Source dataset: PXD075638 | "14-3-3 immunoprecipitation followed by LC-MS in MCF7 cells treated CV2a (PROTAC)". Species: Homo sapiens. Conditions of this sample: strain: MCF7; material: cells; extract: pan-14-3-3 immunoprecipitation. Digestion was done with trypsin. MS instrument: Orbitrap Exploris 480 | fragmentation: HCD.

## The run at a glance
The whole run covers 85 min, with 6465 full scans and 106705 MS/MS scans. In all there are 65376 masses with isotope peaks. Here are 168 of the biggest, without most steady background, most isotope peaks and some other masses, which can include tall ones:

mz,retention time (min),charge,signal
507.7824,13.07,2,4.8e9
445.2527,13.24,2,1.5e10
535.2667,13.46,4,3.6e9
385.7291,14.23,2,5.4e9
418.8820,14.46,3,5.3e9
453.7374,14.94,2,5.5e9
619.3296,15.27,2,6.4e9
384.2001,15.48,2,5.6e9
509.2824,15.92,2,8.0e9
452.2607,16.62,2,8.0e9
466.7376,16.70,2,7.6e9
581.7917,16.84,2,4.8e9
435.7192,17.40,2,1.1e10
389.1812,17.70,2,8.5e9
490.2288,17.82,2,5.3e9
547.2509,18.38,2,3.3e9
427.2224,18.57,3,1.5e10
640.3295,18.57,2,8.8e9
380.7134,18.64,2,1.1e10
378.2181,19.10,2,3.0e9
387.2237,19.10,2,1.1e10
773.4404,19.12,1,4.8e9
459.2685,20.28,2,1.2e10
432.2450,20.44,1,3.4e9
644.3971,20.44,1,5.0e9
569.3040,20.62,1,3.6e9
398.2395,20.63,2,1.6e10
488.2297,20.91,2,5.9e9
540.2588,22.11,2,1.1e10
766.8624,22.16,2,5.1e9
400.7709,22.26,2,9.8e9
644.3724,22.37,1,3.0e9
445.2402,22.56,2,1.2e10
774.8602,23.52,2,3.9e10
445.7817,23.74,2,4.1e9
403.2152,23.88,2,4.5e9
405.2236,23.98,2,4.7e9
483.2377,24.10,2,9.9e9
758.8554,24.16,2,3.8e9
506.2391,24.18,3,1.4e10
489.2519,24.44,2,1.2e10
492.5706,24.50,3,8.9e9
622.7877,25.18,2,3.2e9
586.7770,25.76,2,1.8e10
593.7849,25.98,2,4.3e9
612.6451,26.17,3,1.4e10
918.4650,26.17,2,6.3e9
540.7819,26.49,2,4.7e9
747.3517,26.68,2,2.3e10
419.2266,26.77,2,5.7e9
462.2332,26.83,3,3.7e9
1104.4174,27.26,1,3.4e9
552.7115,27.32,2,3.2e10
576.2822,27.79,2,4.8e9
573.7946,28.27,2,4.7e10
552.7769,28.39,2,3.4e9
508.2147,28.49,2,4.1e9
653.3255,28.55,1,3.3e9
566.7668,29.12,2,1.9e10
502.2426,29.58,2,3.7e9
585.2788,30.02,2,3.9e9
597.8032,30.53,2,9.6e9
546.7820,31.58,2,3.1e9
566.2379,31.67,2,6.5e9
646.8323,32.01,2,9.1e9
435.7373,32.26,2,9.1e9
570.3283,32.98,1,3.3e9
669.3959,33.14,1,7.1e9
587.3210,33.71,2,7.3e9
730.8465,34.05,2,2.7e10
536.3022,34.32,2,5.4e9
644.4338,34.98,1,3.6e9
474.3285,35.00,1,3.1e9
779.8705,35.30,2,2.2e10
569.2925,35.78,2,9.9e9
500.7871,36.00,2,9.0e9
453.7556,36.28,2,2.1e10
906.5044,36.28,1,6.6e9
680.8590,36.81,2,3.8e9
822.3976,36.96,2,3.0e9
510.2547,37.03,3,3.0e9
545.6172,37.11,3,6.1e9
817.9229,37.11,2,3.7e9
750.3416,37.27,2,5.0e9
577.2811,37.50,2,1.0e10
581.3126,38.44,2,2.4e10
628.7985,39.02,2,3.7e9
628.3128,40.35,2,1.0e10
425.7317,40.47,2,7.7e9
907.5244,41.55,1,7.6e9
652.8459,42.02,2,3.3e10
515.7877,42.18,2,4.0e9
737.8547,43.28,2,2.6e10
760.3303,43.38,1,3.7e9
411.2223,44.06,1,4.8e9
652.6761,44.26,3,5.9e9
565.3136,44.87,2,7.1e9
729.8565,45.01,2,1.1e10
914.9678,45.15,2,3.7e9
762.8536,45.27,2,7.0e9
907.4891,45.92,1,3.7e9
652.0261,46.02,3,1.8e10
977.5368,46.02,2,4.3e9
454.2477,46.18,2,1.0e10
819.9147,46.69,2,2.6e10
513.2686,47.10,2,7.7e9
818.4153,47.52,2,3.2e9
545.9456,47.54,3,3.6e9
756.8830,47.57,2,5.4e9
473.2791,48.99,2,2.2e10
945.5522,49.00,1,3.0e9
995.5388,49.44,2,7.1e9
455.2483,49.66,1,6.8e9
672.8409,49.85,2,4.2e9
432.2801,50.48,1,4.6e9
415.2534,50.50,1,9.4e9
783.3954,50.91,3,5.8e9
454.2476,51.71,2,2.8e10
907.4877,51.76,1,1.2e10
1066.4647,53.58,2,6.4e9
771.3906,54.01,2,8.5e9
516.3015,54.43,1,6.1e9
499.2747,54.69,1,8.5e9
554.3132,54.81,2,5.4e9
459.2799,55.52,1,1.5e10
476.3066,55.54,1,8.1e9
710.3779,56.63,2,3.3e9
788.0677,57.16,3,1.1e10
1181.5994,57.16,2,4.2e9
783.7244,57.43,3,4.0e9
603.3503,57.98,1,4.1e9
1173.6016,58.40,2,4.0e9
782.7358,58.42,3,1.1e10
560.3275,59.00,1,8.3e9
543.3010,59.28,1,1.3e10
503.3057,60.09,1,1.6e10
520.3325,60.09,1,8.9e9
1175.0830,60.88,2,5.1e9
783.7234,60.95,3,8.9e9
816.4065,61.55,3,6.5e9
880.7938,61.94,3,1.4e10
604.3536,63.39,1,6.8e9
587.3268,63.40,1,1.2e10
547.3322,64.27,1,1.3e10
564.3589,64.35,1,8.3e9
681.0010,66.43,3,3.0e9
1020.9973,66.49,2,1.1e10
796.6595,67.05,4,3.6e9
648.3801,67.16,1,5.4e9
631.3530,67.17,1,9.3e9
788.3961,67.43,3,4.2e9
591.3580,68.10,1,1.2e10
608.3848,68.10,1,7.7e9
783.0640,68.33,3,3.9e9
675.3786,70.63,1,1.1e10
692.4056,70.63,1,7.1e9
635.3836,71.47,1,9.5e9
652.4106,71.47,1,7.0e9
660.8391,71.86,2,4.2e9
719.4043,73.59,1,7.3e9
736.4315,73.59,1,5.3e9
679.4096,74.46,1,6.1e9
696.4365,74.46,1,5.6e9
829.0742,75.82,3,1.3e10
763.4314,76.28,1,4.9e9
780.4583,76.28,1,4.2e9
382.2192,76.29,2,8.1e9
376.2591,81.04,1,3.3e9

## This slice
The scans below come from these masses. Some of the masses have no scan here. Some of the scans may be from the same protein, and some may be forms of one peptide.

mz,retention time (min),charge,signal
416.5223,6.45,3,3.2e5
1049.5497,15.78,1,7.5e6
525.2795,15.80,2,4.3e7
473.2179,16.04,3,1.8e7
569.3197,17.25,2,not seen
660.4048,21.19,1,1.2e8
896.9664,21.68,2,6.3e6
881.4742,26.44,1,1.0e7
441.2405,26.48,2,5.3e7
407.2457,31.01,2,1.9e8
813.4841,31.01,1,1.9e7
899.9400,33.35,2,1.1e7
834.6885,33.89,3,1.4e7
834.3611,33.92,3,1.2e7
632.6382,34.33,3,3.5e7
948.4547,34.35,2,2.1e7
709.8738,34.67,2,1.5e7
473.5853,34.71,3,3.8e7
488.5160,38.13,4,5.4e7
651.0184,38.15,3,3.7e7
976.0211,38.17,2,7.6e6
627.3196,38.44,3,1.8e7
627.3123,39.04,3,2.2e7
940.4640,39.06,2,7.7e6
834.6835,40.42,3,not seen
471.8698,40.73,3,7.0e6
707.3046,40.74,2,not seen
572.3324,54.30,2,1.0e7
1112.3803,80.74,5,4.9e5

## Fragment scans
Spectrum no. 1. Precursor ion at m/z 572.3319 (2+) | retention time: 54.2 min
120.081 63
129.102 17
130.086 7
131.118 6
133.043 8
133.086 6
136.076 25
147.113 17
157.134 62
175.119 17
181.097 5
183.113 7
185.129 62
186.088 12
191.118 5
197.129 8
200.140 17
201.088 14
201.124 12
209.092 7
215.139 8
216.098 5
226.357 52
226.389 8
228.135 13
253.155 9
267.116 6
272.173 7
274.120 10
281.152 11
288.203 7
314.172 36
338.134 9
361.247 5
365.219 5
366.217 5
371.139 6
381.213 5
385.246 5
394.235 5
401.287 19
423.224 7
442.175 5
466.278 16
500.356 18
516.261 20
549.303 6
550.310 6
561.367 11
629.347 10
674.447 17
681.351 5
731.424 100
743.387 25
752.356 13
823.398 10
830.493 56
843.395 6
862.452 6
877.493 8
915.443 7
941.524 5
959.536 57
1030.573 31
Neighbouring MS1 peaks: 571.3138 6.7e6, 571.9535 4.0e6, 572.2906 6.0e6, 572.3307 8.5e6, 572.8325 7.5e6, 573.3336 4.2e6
Best candidate: LAEVC(cam)AVLLR
Certainty: 99%
Could also be: none close
Protein: Bcl-2-related ovarian killer protein (BOK, Q9UMX3)
Marked peaks:
* 133.043 = immonium C(cam)
* 157.134 = a2+
* 175.119 = y1+
* 185.129 = b2+
* 201.088 = AE internal
* 288.203 = y2+
* 314.172 = b3+
* 366.217 = y6++
* 401.287 = y3+
* 500.356 = y4+
* 731.424 = y6+
* 830.493 = y7+
* 941.524 = y8-H2O+
* 959.536 = y8+
* 1030.573 = y9+

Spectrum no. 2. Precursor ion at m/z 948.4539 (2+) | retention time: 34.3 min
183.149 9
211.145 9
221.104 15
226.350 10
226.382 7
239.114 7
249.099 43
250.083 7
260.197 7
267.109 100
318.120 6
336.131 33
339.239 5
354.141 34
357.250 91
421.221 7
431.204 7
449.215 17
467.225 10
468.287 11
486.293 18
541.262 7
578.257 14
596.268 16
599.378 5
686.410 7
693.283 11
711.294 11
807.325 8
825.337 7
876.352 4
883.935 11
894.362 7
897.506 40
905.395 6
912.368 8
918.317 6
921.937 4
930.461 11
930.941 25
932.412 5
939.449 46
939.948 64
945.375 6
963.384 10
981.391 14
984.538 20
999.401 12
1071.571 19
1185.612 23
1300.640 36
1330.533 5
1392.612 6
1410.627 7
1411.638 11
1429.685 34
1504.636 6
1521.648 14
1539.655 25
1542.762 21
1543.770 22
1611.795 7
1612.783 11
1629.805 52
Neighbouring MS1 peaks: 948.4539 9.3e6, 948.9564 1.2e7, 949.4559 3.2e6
Best candidate: EHSLEDNSSPNSLEPLK
Certainty: 99%
Could also be: none close
Protein: Synaptotagmin-like protein 2 (SYTL2, Q9HCH5)
Marked peaks:
* 183.149 = PL-CO internal
* 211.145 = PL internal
* 239.114 = a2+
* 249.099 = b2-H2O+
* 260.197 = y2+
* 267.109 = b2+
* 336.131 = b3-H2O+
* 339.239 = y3-H2O+
* 354.141 = b3+
* 357.250 = y3+
* 449.215 = b4-H2O+
* 467.225 = b4+
* 468.287 = y4-H2O+
* 486.293 = y4+
* 541.262 = PNSLE internal
* 578.257 = b5-H2O+
* 596.268 = b5+
* 599.378 = y5+
* 686.410 = y6+
* 693.283 = b6-H2O+
* 711.294 = b6+
* 807.325 = b7-H2O+
* 825.337 = b7+
* 883.935 = y16++
* 894.362 = b8-H2O+
* 897.506 = y8+
* 912.368 = b8+
* 939.449 = precursor-H2O++
* 939.948 = precursor-NH3++
* 981.391 = b9-H2O+
* 984.538 = y9+
* 999.401 = b9+
* 1071.571 = y10+
* 1185.612 = y11+
* 1300.640 = y12+
* 1392.612 = b13-H2O+
* 1410.627 = b13+
* 1411.638 = b13+ M+1
* 1429.685 = y13+
* 1521.648 = b14-H2O+
* 1539.655 = b14+
* 1542.762 = y14+
* 1543.770 = y14+ M+1
* 1611.795 = y15-H2O+
* 1612.783 = y15-NH3+
* 1629.805 = y15+

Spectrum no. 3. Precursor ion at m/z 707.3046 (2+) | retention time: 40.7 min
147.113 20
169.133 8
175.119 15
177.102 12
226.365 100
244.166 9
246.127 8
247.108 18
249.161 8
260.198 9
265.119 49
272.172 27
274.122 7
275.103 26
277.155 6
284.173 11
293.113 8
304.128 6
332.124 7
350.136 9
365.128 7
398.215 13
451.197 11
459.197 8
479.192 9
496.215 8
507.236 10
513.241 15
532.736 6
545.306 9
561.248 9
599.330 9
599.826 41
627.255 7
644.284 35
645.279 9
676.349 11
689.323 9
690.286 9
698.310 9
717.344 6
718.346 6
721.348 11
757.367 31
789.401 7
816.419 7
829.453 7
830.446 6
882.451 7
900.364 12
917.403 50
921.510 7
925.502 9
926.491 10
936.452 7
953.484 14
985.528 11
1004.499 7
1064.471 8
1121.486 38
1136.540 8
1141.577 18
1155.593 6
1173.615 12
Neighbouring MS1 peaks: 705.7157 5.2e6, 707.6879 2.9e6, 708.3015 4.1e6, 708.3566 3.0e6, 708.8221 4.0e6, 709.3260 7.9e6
Best candidate: EYGFC(cam)IMDNHK
Certainty: 90%
Could also be: none close
Protein: DNA topoisomerase 1 (TOP1, P11387)
Marked peaks:
* 147.113 = y1+
* 246.127 = C(cam)I-CO internal
* 265.119 = a2+
* 274.122 = C(cam)I internal
* 275.103 = b2-H2O+
* 284.173 = y2+
* 293.113 = b2+
* 332.124 = b3-H2O+
* 350.136 = b3+
* 365.128 = GFC(cam) internal
* 398.215 = y3+
* 479.192 = b4-H2O+
* 496.215 = y4-NH3+
* 513.241 = y4+
* 532.736 = y8++
* 561.248 = y9++
* 627.255 = y5-NH3+
* 644.284 = y5+
* 757.367 = y6+
* 900.364 = y7-NH3+
* 917.403 = y7+
* 1064.471 = y8+
* 1121.486 = y9+

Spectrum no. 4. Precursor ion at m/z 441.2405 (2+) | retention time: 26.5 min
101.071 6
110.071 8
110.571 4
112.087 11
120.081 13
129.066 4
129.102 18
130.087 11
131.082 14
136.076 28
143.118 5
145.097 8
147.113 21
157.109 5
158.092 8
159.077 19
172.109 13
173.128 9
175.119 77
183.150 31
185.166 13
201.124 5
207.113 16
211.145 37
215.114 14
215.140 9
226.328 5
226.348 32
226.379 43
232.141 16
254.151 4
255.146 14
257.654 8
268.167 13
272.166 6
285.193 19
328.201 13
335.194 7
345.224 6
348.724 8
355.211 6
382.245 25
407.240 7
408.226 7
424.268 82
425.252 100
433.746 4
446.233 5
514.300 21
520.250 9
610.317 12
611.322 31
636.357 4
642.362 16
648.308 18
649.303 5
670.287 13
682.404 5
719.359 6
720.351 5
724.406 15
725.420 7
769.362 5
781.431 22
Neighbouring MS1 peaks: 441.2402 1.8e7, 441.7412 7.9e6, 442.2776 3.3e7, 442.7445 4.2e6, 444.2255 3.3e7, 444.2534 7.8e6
Best candidate: TGLFQTSK
Certainty: 90%
Could also be: none close
Protein: Synaptotagmin-like protein 2 (SYTL2, Q9HCH5)
Marked peaks:
* 101.071 = immonium Q
* 120.081 = immonium F
* 129.102 = y1-H2O+
* 130.087 = y1-NH3+
* 131.082 = a2+
* 147.113 = y1+
* 159.077 = b2+
* 254.151 = b3-H2O+
* 272.166 = b3+
* 335.194 = y3+
* 446.233 = y4-NH3+
* 610.317 = y5+

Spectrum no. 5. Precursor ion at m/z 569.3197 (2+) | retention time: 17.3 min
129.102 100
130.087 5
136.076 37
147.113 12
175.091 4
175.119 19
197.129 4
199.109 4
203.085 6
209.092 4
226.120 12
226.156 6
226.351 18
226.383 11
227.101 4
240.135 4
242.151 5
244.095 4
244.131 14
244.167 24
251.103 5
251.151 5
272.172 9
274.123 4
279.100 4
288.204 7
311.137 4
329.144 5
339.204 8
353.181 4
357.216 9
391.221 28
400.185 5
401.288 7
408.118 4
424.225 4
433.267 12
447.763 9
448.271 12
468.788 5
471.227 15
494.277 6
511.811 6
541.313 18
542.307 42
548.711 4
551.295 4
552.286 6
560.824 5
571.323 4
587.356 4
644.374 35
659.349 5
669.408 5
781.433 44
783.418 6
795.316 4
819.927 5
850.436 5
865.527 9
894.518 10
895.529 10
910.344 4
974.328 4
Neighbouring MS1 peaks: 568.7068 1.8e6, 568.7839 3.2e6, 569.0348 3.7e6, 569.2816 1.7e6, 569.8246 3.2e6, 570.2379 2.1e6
Best candidate: DKIHGADIIR
Certainty: 90%
Could also be: none close
Protein: Synaptotagmin-like protein 2 (SYTL2, Q9HCH5)
Marked peaks:
* 175.119 = y1+
* 226.120 = b2-H2O+
* 227.101 = b2-NH3+
* 244.095 = GAD internal
* 244.131 = b2+
* 288.204 = y2+
* 339.204 = b3-H2O+
* 357.216 = b3+
* 391.221 = y7++
* 401.288 = y3+
* 447.763 = y8++
* 494.277 = b4+
* 511.811 = y9++
* 551.295 = b5+
* 587.356 = y5+
* 644.374 = y6+
* 781.433 = y7+
* 894.518 = y8+
* 895.529 = y8+ M+1

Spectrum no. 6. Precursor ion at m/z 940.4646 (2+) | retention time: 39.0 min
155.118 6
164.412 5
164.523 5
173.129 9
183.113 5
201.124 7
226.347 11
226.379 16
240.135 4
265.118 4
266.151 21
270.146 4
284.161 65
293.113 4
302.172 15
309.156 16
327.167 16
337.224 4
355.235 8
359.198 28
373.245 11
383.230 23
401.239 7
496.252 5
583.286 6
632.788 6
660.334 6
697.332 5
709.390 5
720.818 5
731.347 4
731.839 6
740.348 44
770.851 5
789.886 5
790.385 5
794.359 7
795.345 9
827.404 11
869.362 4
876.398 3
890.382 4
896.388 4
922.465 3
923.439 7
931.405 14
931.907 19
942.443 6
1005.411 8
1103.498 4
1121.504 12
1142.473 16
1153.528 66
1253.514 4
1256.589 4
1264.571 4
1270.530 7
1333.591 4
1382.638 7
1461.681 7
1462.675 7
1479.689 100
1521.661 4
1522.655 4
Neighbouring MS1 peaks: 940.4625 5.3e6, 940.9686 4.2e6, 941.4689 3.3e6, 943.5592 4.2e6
Best candidate: ISTVPTQPDNPFSHPDK
Certainty: 99%
Could also be: none close
Protein: a variant or close relative of Synaptotagmin-like protein 2 (SYTL2, Q9HCH5)
Marked peaks:
* 173.129 = a2+
* 183.113 = b2-H2O+
* 201.124 = b2+
* 284.161 = b3-H2O+
* 302.172 = b3+
* 309.156 = PTQ-H2O internal
* 327.167 = PTQ internal
* 359.198 = y3+
* 373.245 = a4+
* 383.230 = b4-H2O+
* 401.239 = b4+
* 496.252 = y4+
* 583.286 = y5+
* 632.788 = y11-NH3++
* 709.390 = b7-H2O+
* 731.347 = y13-H2O++
* 731.839 = y13-NH3++
* 740.348 = y13++
* 789.886 = y14++
* 790.385 = y14++ M+1
* 827.404 = y7+
* 923.439 = y8-H2O+
* 1153.528 = y10+
* 1264.571 = y11-NH3+
* 1382.638 = y12+
* 1461.681 = y13-H2O+
* 1462.675 = y13-NH3+
* 1479.689 = y13+

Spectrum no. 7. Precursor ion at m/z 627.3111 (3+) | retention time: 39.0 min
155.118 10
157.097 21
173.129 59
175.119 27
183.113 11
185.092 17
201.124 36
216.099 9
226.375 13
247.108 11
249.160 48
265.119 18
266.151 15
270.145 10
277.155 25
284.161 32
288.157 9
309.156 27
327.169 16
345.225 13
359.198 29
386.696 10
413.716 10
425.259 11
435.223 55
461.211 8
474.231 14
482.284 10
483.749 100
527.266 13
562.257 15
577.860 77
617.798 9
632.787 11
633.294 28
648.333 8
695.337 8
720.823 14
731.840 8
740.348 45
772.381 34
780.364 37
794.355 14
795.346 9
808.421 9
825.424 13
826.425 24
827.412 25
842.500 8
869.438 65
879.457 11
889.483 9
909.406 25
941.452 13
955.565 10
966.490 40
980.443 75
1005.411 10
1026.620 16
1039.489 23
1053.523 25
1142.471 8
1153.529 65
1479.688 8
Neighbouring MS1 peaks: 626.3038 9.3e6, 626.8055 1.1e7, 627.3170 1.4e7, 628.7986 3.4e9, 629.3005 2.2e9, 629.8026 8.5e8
The same neutral mass as scan 6, at another charge and at about the same time. The peaks in common include scan 6's b2+, y3+, y7+, y10+, y13+ and y13++.
Best candidate: ISTVPTQPDNPFSHPDK
Certainty: 90%
Could also be: none close
Protein: a variant or close relative of Synaptotagmin-like protein 2 (SYTL2, Q9HCH5)
Marked peaks:
* 173.129 = a2+
* 183.113 = b2-H2O+
* 201.124 = b2+
* 270.145 = STV-H2O internal
* 284.161 = b3-H2O+
* 288.157 = STV internal
* 309.156 = PTQ-H2O internal
* 327.169 = PTQ internal
* 359.198 = y3+
* 632.787 = y11-NH3++
* 731.840 = y13-NH3++
* 740.348 = y13++
* 827.412 = y7+
* 941.452 = y8+
* 1053.523 = b10+
* 1153.529 = y10+
* 1479.688 = y13+

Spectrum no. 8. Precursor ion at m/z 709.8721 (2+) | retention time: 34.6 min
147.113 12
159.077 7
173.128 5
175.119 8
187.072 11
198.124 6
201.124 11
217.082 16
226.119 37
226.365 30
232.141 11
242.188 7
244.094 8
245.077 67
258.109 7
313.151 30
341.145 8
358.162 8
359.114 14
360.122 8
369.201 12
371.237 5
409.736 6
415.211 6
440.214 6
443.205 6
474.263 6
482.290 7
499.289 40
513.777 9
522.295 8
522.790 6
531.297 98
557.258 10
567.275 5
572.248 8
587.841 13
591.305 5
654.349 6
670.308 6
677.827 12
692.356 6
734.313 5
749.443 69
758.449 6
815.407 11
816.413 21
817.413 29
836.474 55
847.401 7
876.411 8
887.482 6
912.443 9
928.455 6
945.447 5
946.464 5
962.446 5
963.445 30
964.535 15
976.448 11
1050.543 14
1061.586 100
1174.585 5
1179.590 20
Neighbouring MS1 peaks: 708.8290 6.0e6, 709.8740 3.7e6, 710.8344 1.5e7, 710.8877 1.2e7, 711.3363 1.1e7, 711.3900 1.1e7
Best candidate: DELPQSPGLIHGR
Certainty: 99%
Could also be: none close
Protein: Synaptotagmin-like protein 2 (SYTL2, Q9HCH5)
Marked peaks:
* 175.119 = y1+
* 198.124 = PQ-CO internal
* 217.082 = a2+
* 226.119 = PQ internal
* 232.141 = y2+
* 245.077 = b2+
* 313.151 = PQS internal
* 358.162 = b3+
* 369.201 = y3+
* 409.736 = y8-H2O++
* 474.263 = y9-NH3++
* 482.290 = y4+
* 522.295 = y10-H2O++
* 531.297 = y10++
* 587.841 = y11++
* 670.308 = b6+
* 749.443 = y7+
* 836.474 = y8+
* 964.535 = y9+
* 1050.543 = b10+
* 1061.586 = y10+
Probably mixed in: ASFHELYNM(ox)YK/2 at m/z 709.83, with y1+ 147.113, b2+ 159.077, b4+ 443.205, b5+ 572.248, y6+ 847.401, y7+ 976.448

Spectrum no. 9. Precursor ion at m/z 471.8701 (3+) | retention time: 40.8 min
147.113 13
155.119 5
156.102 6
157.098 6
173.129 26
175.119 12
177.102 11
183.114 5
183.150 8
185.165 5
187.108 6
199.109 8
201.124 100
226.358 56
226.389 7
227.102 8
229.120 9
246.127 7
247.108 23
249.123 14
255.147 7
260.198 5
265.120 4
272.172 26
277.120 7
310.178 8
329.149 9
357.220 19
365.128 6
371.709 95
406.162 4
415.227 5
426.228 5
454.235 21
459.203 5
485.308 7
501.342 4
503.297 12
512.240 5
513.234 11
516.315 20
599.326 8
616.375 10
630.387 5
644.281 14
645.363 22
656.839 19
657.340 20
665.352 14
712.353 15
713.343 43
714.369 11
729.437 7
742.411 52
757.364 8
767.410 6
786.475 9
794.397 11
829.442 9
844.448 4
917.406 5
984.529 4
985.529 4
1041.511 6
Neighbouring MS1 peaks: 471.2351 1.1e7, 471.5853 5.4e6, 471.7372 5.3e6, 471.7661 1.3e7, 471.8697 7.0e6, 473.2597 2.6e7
Same neutral mass as scan 3, in a different charge state and at about the same time. Recurring here: scan 3's y1+, y4+, y5+, y6+ and y7+.
Best candidate: EYGFC(cam)IMDNHK
Certainty: 90%
Could also be: none close
Protein: DNA topoisomerase 1 (TOP1, P11387)
Marked peaks:
* 147.113 = y1+
* 265.120 = a2+
* 459.203 = y7++
* 513.234 = y4+
* 644.281 = y5+
* 757.364 = y6+
* 917.406 = y7+

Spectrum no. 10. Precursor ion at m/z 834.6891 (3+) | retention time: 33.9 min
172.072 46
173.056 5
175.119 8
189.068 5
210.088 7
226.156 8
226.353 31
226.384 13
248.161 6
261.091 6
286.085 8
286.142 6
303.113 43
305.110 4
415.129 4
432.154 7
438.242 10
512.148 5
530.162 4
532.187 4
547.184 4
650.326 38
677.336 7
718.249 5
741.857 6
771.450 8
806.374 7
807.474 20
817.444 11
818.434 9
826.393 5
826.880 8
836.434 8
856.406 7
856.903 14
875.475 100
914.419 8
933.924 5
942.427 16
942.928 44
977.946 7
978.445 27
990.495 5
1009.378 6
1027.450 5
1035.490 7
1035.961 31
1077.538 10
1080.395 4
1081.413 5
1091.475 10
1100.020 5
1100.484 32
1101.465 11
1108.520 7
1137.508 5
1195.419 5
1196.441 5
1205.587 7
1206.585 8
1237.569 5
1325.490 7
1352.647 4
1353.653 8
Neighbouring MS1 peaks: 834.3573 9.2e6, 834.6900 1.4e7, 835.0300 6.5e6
Best candidate: NGMEDAGDTEEFQ(deam)SDPKPSQYR
Certainty: 98%
Could also be: none close
Protein: Synaptotagmin-like protein 2 (SYTL2, Q9HCH5)
Marked peaks:
* 172.072 = b2+
* 173.056 = GD internal
* 175.119 = y1+
* 226.156 = PK internal
* 261.091 = ME internal
* 286.085 = b3-NH3+
* 303.113 = b3+
* 415.129 = b4-NH3+
* 432.154 = b4+
* 438.242 = y7++
* 530.162 = b5-NH3+
* 547.184 = b5+
* 650.326 = y5+
* 677.336 = y11++
* 741.857 = y12++
* 806.374 = y13++
* 856.903 = y14++
* 875.475 = y7+
* 914.419 = y15++
* 933.924 = y16-H2O++
* 942.928 = y16++
* 978.445 = y17++
* 990.495 = y8+
* 1027.450 = y18-NH3++
* 1035.961 = y18++
* 1077.538 = y9+
* 1091.475 = y19-H2O++
* 1100.484 = y19++
* 1206.585 = y10+
* 1353.653 = y11+

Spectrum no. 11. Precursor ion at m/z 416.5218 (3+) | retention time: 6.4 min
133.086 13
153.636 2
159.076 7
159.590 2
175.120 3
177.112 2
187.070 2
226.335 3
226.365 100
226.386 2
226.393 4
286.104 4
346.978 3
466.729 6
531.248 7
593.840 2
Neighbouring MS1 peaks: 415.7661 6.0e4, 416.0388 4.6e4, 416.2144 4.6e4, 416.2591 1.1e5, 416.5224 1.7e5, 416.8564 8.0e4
Best candidate: unassigned

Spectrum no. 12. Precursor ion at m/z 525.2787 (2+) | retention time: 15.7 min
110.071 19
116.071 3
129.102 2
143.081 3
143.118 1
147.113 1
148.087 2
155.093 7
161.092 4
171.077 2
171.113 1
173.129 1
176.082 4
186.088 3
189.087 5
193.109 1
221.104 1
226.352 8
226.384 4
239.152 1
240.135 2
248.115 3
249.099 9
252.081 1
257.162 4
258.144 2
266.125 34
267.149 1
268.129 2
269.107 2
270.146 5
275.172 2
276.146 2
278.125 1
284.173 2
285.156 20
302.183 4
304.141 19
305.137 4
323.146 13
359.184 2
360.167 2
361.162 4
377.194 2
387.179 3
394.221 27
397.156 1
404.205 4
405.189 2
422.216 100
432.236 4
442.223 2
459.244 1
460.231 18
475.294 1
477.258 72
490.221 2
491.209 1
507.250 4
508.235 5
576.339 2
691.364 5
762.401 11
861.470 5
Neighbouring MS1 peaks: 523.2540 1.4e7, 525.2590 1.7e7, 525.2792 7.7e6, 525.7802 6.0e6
Best candidate: STVADTSIQK
Certainty: 90%
Could also be: none close
Protein: Synaptotagmin-like protein 2 (SYTL2, Q9HCH5)
Marked peaks:
* 129.102 = y1-H2O+
* 147.113 = y1+
* 161.092 = a2+
* 171.077 = b2-H2O+
* 189.087 = b2+
* 257.162 = y2-H2O+
* 258.144 = y2-NH3+
* 270.146 = b3-H2O+
* 275.172 = y2+
* 475.294 = y4+
* 576.339 = y5+
* 691.364 = y6+
* 762.401 = y7+
* 861.470 = y8+

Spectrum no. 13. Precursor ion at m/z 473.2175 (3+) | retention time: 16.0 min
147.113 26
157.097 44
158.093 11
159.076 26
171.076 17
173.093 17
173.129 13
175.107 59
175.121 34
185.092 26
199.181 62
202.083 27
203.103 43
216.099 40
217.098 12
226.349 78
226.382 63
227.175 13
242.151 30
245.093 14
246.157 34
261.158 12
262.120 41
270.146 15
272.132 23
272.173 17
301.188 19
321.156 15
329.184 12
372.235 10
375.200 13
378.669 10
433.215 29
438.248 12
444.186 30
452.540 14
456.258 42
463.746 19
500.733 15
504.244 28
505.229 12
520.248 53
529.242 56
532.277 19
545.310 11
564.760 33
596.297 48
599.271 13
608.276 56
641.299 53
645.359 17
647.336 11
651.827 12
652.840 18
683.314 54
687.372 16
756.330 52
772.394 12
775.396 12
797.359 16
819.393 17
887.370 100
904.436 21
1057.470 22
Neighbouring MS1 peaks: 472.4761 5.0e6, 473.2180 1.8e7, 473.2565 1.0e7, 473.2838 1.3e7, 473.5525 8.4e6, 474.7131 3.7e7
Best candidate: TTSAGIMDHEEAR
Certainty: 99%
Could also be: none close
Protein: Small ribosomal subunit protein uS8 (RPS15A, P62244)
Marked peaks:
* 158.093 = y1-NH3+
* 175.107 = a2+
* 175.121 = y1+
* 185.092 = b2-H2O+
* 203.103 = b2+
* 216.099 = SAG internal
* 242.151 = AGI internal
* 246.157 = y2+
* 321.156 = y5++
* 329.184 = SAGI internal
* 375.200 = y3+
* 378.669 = y6++
* 444.186 = y7++
* 500.733 = y8++
* 504.244 = y4+
* 529.242 = y9++
* 564.760 = y10++
* 599.271 = y11-H2O++
* 608.276 = y11++
* 641.299 = y5+
* 756.330 = y6+
* 887.370 = y7+
* 1057.470 = y9+

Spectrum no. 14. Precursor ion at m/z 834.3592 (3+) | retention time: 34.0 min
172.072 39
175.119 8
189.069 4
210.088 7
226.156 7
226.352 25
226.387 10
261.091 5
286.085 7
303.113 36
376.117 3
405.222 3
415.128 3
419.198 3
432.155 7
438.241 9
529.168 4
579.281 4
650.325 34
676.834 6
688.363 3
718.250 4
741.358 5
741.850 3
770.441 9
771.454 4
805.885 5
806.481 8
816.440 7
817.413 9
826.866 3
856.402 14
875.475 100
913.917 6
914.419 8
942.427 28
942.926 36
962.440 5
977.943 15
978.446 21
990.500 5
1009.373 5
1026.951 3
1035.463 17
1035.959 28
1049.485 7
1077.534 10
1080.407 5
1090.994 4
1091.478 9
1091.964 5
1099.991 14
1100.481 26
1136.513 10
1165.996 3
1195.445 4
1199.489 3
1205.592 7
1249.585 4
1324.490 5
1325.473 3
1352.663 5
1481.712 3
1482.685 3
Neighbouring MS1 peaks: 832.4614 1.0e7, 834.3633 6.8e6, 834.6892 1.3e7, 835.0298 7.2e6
Against scan 10, this peptide measures about 0.99 Da lighter. Recurring here: scan 10's b3+, b4+, y1+, y5+, y7+, y7++, y8+ and y9+. Moved by the same mass, divided by the ion's charge: scan 10's y10+ to 1205.592, y11+ to 1352.663, y11++ to 676.834, y12++ to 741.358, y14++ to 856.402.
Best candidate: NGMEDAGDTEEFQSDPKPSQYR
Certainty: 99%
Could also be: none close
Protein: Synaptotagmin-like protein 2 (SYTL2, Q9HCH5)
Marked peaks:
* 172.072 = b2+
* 175.119 = y1+
* 189.069 = GM internal
* 226.156 = PK internal
* 261.091 = ME internal
* 286.085 = b3-NH3+
* 303.113 = b3+
* 376.117 = MED internal
* 415.128 = b4-NH3+
* 432.155 = b4+
* 438.241 = y7++
* 529.168 = b5-H2O+
* 650.325 = y5+
* 676.834 = y11++
* 741.358 = y12++
* 856.402 = y14++
* 875.475 = y7+
* 913.917 = y15++
* 914.419 = y15++ M+1
* 942.427 = y16++
* 942.926 = y16++ M+1
* 977.943 = y17++
* 978.446 = y17++ M+1
* 990.500 = y8+
* 1026.951 = y18-NH3++
* 1035.463 = y18++
* 1035.959 = y18++ M+1
* 1077.534 = y9+
* 1205.592 = y10+
* 1352.663 = y11+
* 1481.712 = y12+

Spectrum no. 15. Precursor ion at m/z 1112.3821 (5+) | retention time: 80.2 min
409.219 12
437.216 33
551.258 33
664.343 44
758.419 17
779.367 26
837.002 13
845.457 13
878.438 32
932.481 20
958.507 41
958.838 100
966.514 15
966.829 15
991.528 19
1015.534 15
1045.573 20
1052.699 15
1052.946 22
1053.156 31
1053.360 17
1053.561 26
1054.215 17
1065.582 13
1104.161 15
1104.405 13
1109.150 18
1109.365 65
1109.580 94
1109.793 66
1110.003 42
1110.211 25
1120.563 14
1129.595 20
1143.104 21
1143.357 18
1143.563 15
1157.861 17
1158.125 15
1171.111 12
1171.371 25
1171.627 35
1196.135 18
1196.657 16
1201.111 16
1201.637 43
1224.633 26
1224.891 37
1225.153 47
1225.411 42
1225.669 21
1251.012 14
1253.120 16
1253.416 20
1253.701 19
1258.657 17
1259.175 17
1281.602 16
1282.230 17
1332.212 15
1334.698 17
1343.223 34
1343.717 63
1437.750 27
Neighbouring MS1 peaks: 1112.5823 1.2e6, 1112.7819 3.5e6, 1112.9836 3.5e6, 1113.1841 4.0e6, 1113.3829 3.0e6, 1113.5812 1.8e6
Best candidate: no confident match

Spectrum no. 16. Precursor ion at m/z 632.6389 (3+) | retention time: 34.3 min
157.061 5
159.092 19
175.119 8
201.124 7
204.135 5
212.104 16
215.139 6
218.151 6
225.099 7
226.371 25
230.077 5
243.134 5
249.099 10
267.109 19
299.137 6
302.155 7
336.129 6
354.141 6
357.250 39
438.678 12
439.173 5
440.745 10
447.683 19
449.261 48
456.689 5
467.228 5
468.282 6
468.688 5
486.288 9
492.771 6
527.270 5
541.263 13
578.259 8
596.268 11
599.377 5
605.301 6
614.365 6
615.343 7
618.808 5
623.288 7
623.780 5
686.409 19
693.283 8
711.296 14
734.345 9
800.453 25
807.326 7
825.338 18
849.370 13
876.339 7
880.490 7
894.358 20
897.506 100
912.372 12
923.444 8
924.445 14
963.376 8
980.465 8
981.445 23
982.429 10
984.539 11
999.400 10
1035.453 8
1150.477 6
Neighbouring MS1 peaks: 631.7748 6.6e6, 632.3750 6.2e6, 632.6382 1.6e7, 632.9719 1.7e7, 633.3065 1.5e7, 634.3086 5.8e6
The same neutral mass as scan 2, at another charge and at about the same time. Recurring here: scan 2's b8+, b9+, y3+, y4+, y5+, y6+, y8+ and y9+.
Best candidate: EHSLEDNSSPNSLEPLK
Certainty: 99%
Could also be: none close
Protein: Synaptotagmin-like protein 2 (SYTL2, Q9HCH5)
Marked peaks:
* 201.124 = SL internal
* 212.104 = PN internal
* 215.139 = LE-CO internal
* 225.099 = HS internal
* 230.077 = DN internal
* 243.134 = LE internal
* 249.099 = b2-H2O+
* 267.109 = b2+
* 299.137 = SPN internal
* 336.129 = b3-H2O+
* 354.141 = b3+
* 357.250 = y3+
* 440.745 = y8-NH3++
* 447.683 = b8-H2O++
* 449.261 = y8++
* 456.689 = b8++
* 467.228 = b4+
* 468.282 = y4-H2O+
* 486.288 = y4+
* 492.771 = y9++
* 541.263 = PNSLE internal
* 578.259 = b5-H2O+
* 596.268 = b5+
* 599.377 = y5+
* 686.409 = y6+
* 693.283 = b6-H2O+
* 711.296 = b6+
* 800.453 = y7+
* 807.326 = b7-H2O+
* 825.338 = b7+
* 894.358 = b8-H2O+
* 897.506 = y8+
* 912.372 = b8+
* 984.539 = y9+
* 999.400 = b9+

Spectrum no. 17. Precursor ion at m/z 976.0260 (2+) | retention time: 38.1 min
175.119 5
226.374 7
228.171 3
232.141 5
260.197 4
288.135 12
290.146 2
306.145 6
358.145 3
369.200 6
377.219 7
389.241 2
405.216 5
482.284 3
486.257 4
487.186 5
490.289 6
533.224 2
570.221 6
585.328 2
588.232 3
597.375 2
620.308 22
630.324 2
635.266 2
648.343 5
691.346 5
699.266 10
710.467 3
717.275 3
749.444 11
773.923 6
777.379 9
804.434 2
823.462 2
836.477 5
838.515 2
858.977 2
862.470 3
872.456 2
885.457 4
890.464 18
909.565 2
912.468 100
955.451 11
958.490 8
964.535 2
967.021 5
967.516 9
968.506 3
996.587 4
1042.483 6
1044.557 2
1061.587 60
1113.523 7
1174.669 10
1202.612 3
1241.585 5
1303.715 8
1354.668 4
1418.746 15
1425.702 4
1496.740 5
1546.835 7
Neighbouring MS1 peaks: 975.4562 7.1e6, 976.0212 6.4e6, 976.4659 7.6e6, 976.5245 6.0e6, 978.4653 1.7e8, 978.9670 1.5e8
Against scan 8, this peptide measures about 532.31 Da heavier. The peaks in common include that scan's y1+, y2+, y3+, y4+, y7+, y8+, y9+ and y10+. Moved by the same mass: that scan's b2+ to 777.379 (b7+ here), b3+ to 890.464 (b8+ here), b6+ to 1202.612 (b11+ here).
Best candidate: FSAVKDELPQSPGLIHGR
Certainty: 99%
Could also be: none close
Protein: Synaptotagmin-like protein 2 (SYTL2, Q9HCH5)
Marked peaks:
* 175.119 = y1+
* 228.171 = VK internal
* 232.141 = y2+
* 288.135 = b3-H2O+
* 306.145 = b3+
* 369.200 = y3+
* 377.219 = a4+
* 405.216 = b4+
* 482.284 = y4+
* 486.257 = KDEL internal
* 630.324 = b6-H2O+
* 648.343 = b6+
* 749.444 = y7+
* 773.923 = y14++
* 777.379 = b7+
* 823.462 = y15++
* 836.477 = y8+
* 858.977 = y16++
* 862.470 = a8+
* 872.456 = b8-H2O+
* 890.464 = b8+
* 964.535 = y9+
* 967.021 = precursor-H2O++
* 967.516 = precursor-NH3++
* 1044.557 = y10-NH3+
* 1061.587 = y10+
* 1174.669 = y11+
* 1202.612 = b11+
* 1303.715 = y12+
* 1418.746 = y13+
* 1546.835 = y14+

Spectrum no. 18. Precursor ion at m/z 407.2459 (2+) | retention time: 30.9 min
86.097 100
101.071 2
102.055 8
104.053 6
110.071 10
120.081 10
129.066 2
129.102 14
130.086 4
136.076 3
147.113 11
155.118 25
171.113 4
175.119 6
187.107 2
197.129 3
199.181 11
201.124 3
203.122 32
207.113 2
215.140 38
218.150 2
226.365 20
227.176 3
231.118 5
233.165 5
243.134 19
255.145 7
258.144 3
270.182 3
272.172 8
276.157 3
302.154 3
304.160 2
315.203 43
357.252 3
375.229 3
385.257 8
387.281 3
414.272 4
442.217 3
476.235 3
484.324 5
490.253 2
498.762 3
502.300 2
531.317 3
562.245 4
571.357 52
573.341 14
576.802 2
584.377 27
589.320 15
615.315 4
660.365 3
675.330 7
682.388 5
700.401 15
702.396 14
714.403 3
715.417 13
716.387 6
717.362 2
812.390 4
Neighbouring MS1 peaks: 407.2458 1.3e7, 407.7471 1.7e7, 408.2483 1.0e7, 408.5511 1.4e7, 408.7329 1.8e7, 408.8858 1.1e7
Best candidate: LESVLPR
Certainty: 99%
Could also be: none close
Protein: Synaptotagmin-like protein 2 (SYTL2, Q9HCH5)
Marked peaks:
* 86.097 = immonium L/I
* 102.055 = immonium E
* 175.119 = y1+
* 187.107 = SV internal
* 215.140 = a2+
* 243.134 = b2+
* 255.145 = y2-NH3+
* 272.172 = y2+
* 385.257 = y3+
* 484.324 = y4+
* 571.357 = y5+
* 682.388 = y6-H2O+
* 700.401 = y6+

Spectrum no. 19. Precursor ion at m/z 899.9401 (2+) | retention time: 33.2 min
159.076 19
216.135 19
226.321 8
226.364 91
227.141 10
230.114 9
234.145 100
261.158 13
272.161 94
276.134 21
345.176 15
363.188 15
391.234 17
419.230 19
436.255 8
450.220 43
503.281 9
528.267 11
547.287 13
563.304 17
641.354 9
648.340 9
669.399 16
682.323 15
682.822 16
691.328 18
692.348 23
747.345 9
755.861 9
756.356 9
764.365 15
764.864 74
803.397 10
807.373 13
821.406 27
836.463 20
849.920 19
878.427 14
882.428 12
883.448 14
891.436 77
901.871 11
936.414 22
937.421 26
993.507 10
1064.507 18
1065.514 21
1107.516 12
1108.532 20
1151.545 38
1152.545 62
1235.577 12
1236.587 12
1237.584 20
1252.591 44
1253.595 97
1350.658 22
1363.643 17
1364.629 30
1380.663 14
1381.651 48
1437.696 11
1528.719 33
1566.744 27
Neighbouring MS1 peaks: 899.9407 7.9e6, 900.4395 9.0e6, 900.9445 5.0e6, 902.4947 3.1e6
Relative to scan 4, the neutral mass is about 917.40 Da heavier. Recurring here: scan 4's b2+ and b3+. Moved by the same mass: scan 4's y1+ to 1064.507 (y9+ here), y3+ to 1252.591 (y11+ here).
Best candidate: TGLFQTSKEDELSESK
Certainty: 99%
Could also be: none close
Protein: Synaptotagmin-like protein 2 (SYTL2, Q9HCH5)
Marked peaks:
* 159.076 = b2+
* 216.135 = y2-H2O+
* 230.114 = QT internal
* 234.145 = y2+
* 261.158 = LF internal
* 272.161 = b3+
* 276.134 = FQ internal
* 345.176 = y3-H2O+
* 363.188 = y3+
* 391.234 = a4+
* 419.230 = b4+
* 450.220 = y4+
* 547.287 = b5+
* 563.304 = y5+
* 648.340 = b6+
* 682.323 = y12-NH3++
* 682.822 = y12-NH3++ M+1
* 692.348 = y6+
* 764.365 = y13++
* 807.373 = y7+
* 891.436 = precursor-NH3++
* 936.414 = y8+
* 937.421 = y8+ M+1
* 1064.507 = y9+
* 1065.514 = y9+ M+1
* 1151.545 = y10+
* 1235.577 = y11-NH3+
* 1236.587 = b11+
* 1252.591 = y11+
* 1380.663 = y12+

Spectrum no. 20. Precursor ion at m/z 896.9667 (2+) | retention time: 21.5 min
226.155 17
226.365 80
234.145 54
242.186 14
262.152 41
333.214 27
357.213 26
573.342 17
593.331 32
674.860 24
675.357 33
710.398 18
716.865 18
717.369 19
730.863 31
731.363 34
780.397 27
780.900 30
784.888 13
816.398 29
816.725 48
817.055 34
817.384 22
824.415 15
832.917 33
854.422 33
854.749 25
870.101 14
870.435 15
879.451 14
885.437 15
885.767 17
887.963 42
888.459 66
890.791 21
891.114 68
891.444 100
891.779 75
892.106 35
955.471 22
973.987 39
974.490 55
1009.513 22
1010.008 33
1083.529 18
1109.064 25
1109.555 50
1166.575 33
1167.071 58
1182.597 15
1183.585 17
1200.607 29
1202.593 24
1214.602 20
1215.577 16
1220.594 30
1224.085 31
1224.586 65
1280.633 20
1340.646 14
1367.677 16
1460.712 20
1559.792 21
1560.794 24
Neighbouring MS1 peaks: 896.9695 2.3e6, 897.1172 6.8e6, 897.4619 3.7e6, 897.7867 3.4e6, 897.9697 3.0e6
Best candidate: KPSLFHQSTSSPYVSK
Certainty: 99%
Could also be: none close
Protein: Synaptotagmin-like protein 2 (SYTL2, Q9HCH5)
Marked peaks:
* 226.155 = b2+
* 234.145 = y2+
* 333.214 = y3+
* 573.342 = b5+
* 593.331 = y5+
* 710.398 = b6+
* 730.863 = b13++
* 731.363 = b13++ M+1
* 780.397 = b14++
* 780.900 = b14++ M+1
* 824.415 = y15-NH3++
* 832.917 = y15++
* 887.963 = precursor-H2O++
* 888.459 = precursor-NH3++
* 955.471 = y9+
* 1009.513 = b9-NH3+
* 1083.529 = y10+
* 1182.597 = b11-H2O+
* 1183.585 = b11-NH3+
* 1200.607 = b11+
* 1202.593 = y11-H2O+
* 1220.594 = y11+
* 1280.633 = b12-NH3+
* 1367.677 = y12+
* 1460.712 = b13+
* 1559.792 = b14+
* 1560.794 = b14+ M+1

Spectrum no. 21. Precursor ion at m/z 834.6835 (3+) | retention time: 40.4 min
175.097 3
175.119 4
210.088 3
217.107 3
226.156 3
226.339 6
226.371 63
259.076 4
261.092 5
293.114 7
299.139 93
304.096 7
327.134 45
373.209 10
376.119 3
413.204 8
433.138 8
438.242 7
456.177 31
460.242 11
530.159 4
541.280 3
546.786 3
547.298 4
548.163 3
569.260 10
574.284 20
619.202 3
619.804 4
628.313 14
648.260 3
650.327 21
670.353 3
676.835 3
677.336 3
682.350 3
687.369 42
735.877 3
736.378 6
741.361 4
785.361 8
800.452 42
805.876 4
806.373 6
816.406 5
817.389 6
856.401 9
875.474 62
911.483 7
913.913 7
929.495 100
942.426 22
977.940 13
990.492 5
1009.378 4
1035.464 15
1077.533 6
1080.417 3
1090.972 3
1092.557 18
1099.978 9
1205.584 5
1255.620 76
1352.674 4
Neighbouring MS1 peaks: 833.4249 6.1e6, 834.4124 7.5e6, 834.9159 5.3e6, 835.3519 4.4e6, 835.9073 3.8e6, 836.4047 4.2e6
Same precursor as scan 10, but 7 min later. A modification may sit on another residue here, which would move the fragments between the two sites. Recurring here: that scan's y1+, y5+, y7+, y7++, y8+ and y9+.
Best candidate: N(deam)GMEDAGDTEEFQSDPKPSQYR
Certainty: 95%
Could also be: none close
Protein: Synaptotagmin-like protein 2 (SYTL2, Q9HCH5)
Marked peaks:
* 175.119 = y1+
* 304.096 = b3+
* 376.119 = MED internal
* 433.138 = b4+
* 438.242 = y7++
* 530.159 = b5-H2O+
* 548.163 = b5+
* 619.202 = b6+
* 650.327 = y5+
* 676.835 = y11++
* 677.336 = y11++ M+1
* 741.361 = y12++
* 805.876 = y13++
* 806.373 = y13++ M+1
* 856.401 = y14++
* 875.474 = y7+
* 913.913 = y15++
* 942.426 = y16++
* 977.940 = y17++
* 990.492 = y8+
* 1035.464 = y18++
* 1077.533 = y9+
* 1090.972 = y19-H2O++
* 1099.978 = y19++
* 1205.584 = y10+
* 1352.674 = y11+

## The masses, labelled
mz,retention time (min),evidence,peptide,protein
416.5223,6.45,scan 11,unlabelled,-
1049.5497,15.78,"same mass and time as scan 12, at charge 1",STVADTSIQK,SYTL2
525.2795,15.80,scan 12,STVADTSIQK,SYTL2
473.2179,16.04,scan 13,TTSAGIMDHEEAR,RPS15A
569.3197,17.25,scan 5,DKIHGADIIR,SYTL2
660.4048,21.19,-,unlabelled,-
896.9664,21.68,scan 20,KPSLFHQSTSSPYVSK,SYTL2
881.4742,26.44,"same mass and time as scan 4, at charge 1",TGLFQTSK,SYTL2
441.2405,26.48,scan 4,TGLFQTSK,SYTL2
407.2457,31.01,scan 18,LESVLPR,SYTL2
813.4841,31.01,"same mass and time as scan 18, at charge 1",LESVLPR,SYTL2
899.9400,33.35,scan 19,TGLFQTSKEDELSESK,SYTL2
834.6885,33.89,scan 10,NGMEDAGDTEEFQ(deam)SDPKPSQYR,SYTL2
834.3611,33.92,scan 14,NGMEDAGDTEEFQSDPKPSQYR,SYTL2
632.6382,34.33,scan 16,EHSLEDNSSPNSLEPLK,SYTL2
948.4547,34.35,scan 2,EHSLEDNSSPNSLEPLK,SYTL2
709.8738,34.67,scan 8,DELPQSPGLIHGR,SYTL2
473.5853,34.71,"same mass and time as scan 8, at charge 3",DELPQSPGLIHGR,SYTL2
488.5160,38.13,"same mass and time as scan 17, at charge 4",FSAVKDELPQSPGLIHGR,SYTL2
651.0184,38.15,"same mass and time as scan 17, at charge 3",FSAVKDELPQSPGLIHGR,SYTL2
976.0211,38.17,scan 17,FSAVKDELPQSPGLIHGR,SYTL2
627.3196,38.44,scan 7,ISTVPTQPDNPFSHPDK,a variant or close relative of SYTL2
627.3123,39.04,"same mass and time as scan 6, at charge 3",ISTVPTQPDNPFSHPDK,a variant or close relative of SYTL2
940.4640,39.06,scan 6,ISTVPTQPDNPFSHPDK,a variant or close relative of SYTL2
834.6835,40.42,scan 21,N(deam)GMEDAGDTEEFQSDPKPSQYR,SYTL2
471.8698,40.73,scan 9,EYGFC(cam)IMDNHK,TOP1
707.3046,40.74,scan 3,EYGFC(cam)IMDNHK,TOP1
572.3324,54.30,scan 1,LAEVC(cam)AVLLR,BOK
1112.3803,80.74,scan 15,unlabelled,-

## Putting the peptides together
- Scans 2, 4, 5, 6, 7, 8, 10, 12, 14, 16, 17, 18, 19, 20 and 21: 11 peptides of Synaptotagmin-like protein 2 (SYTL2, Q9HCH5) or of its close relatives.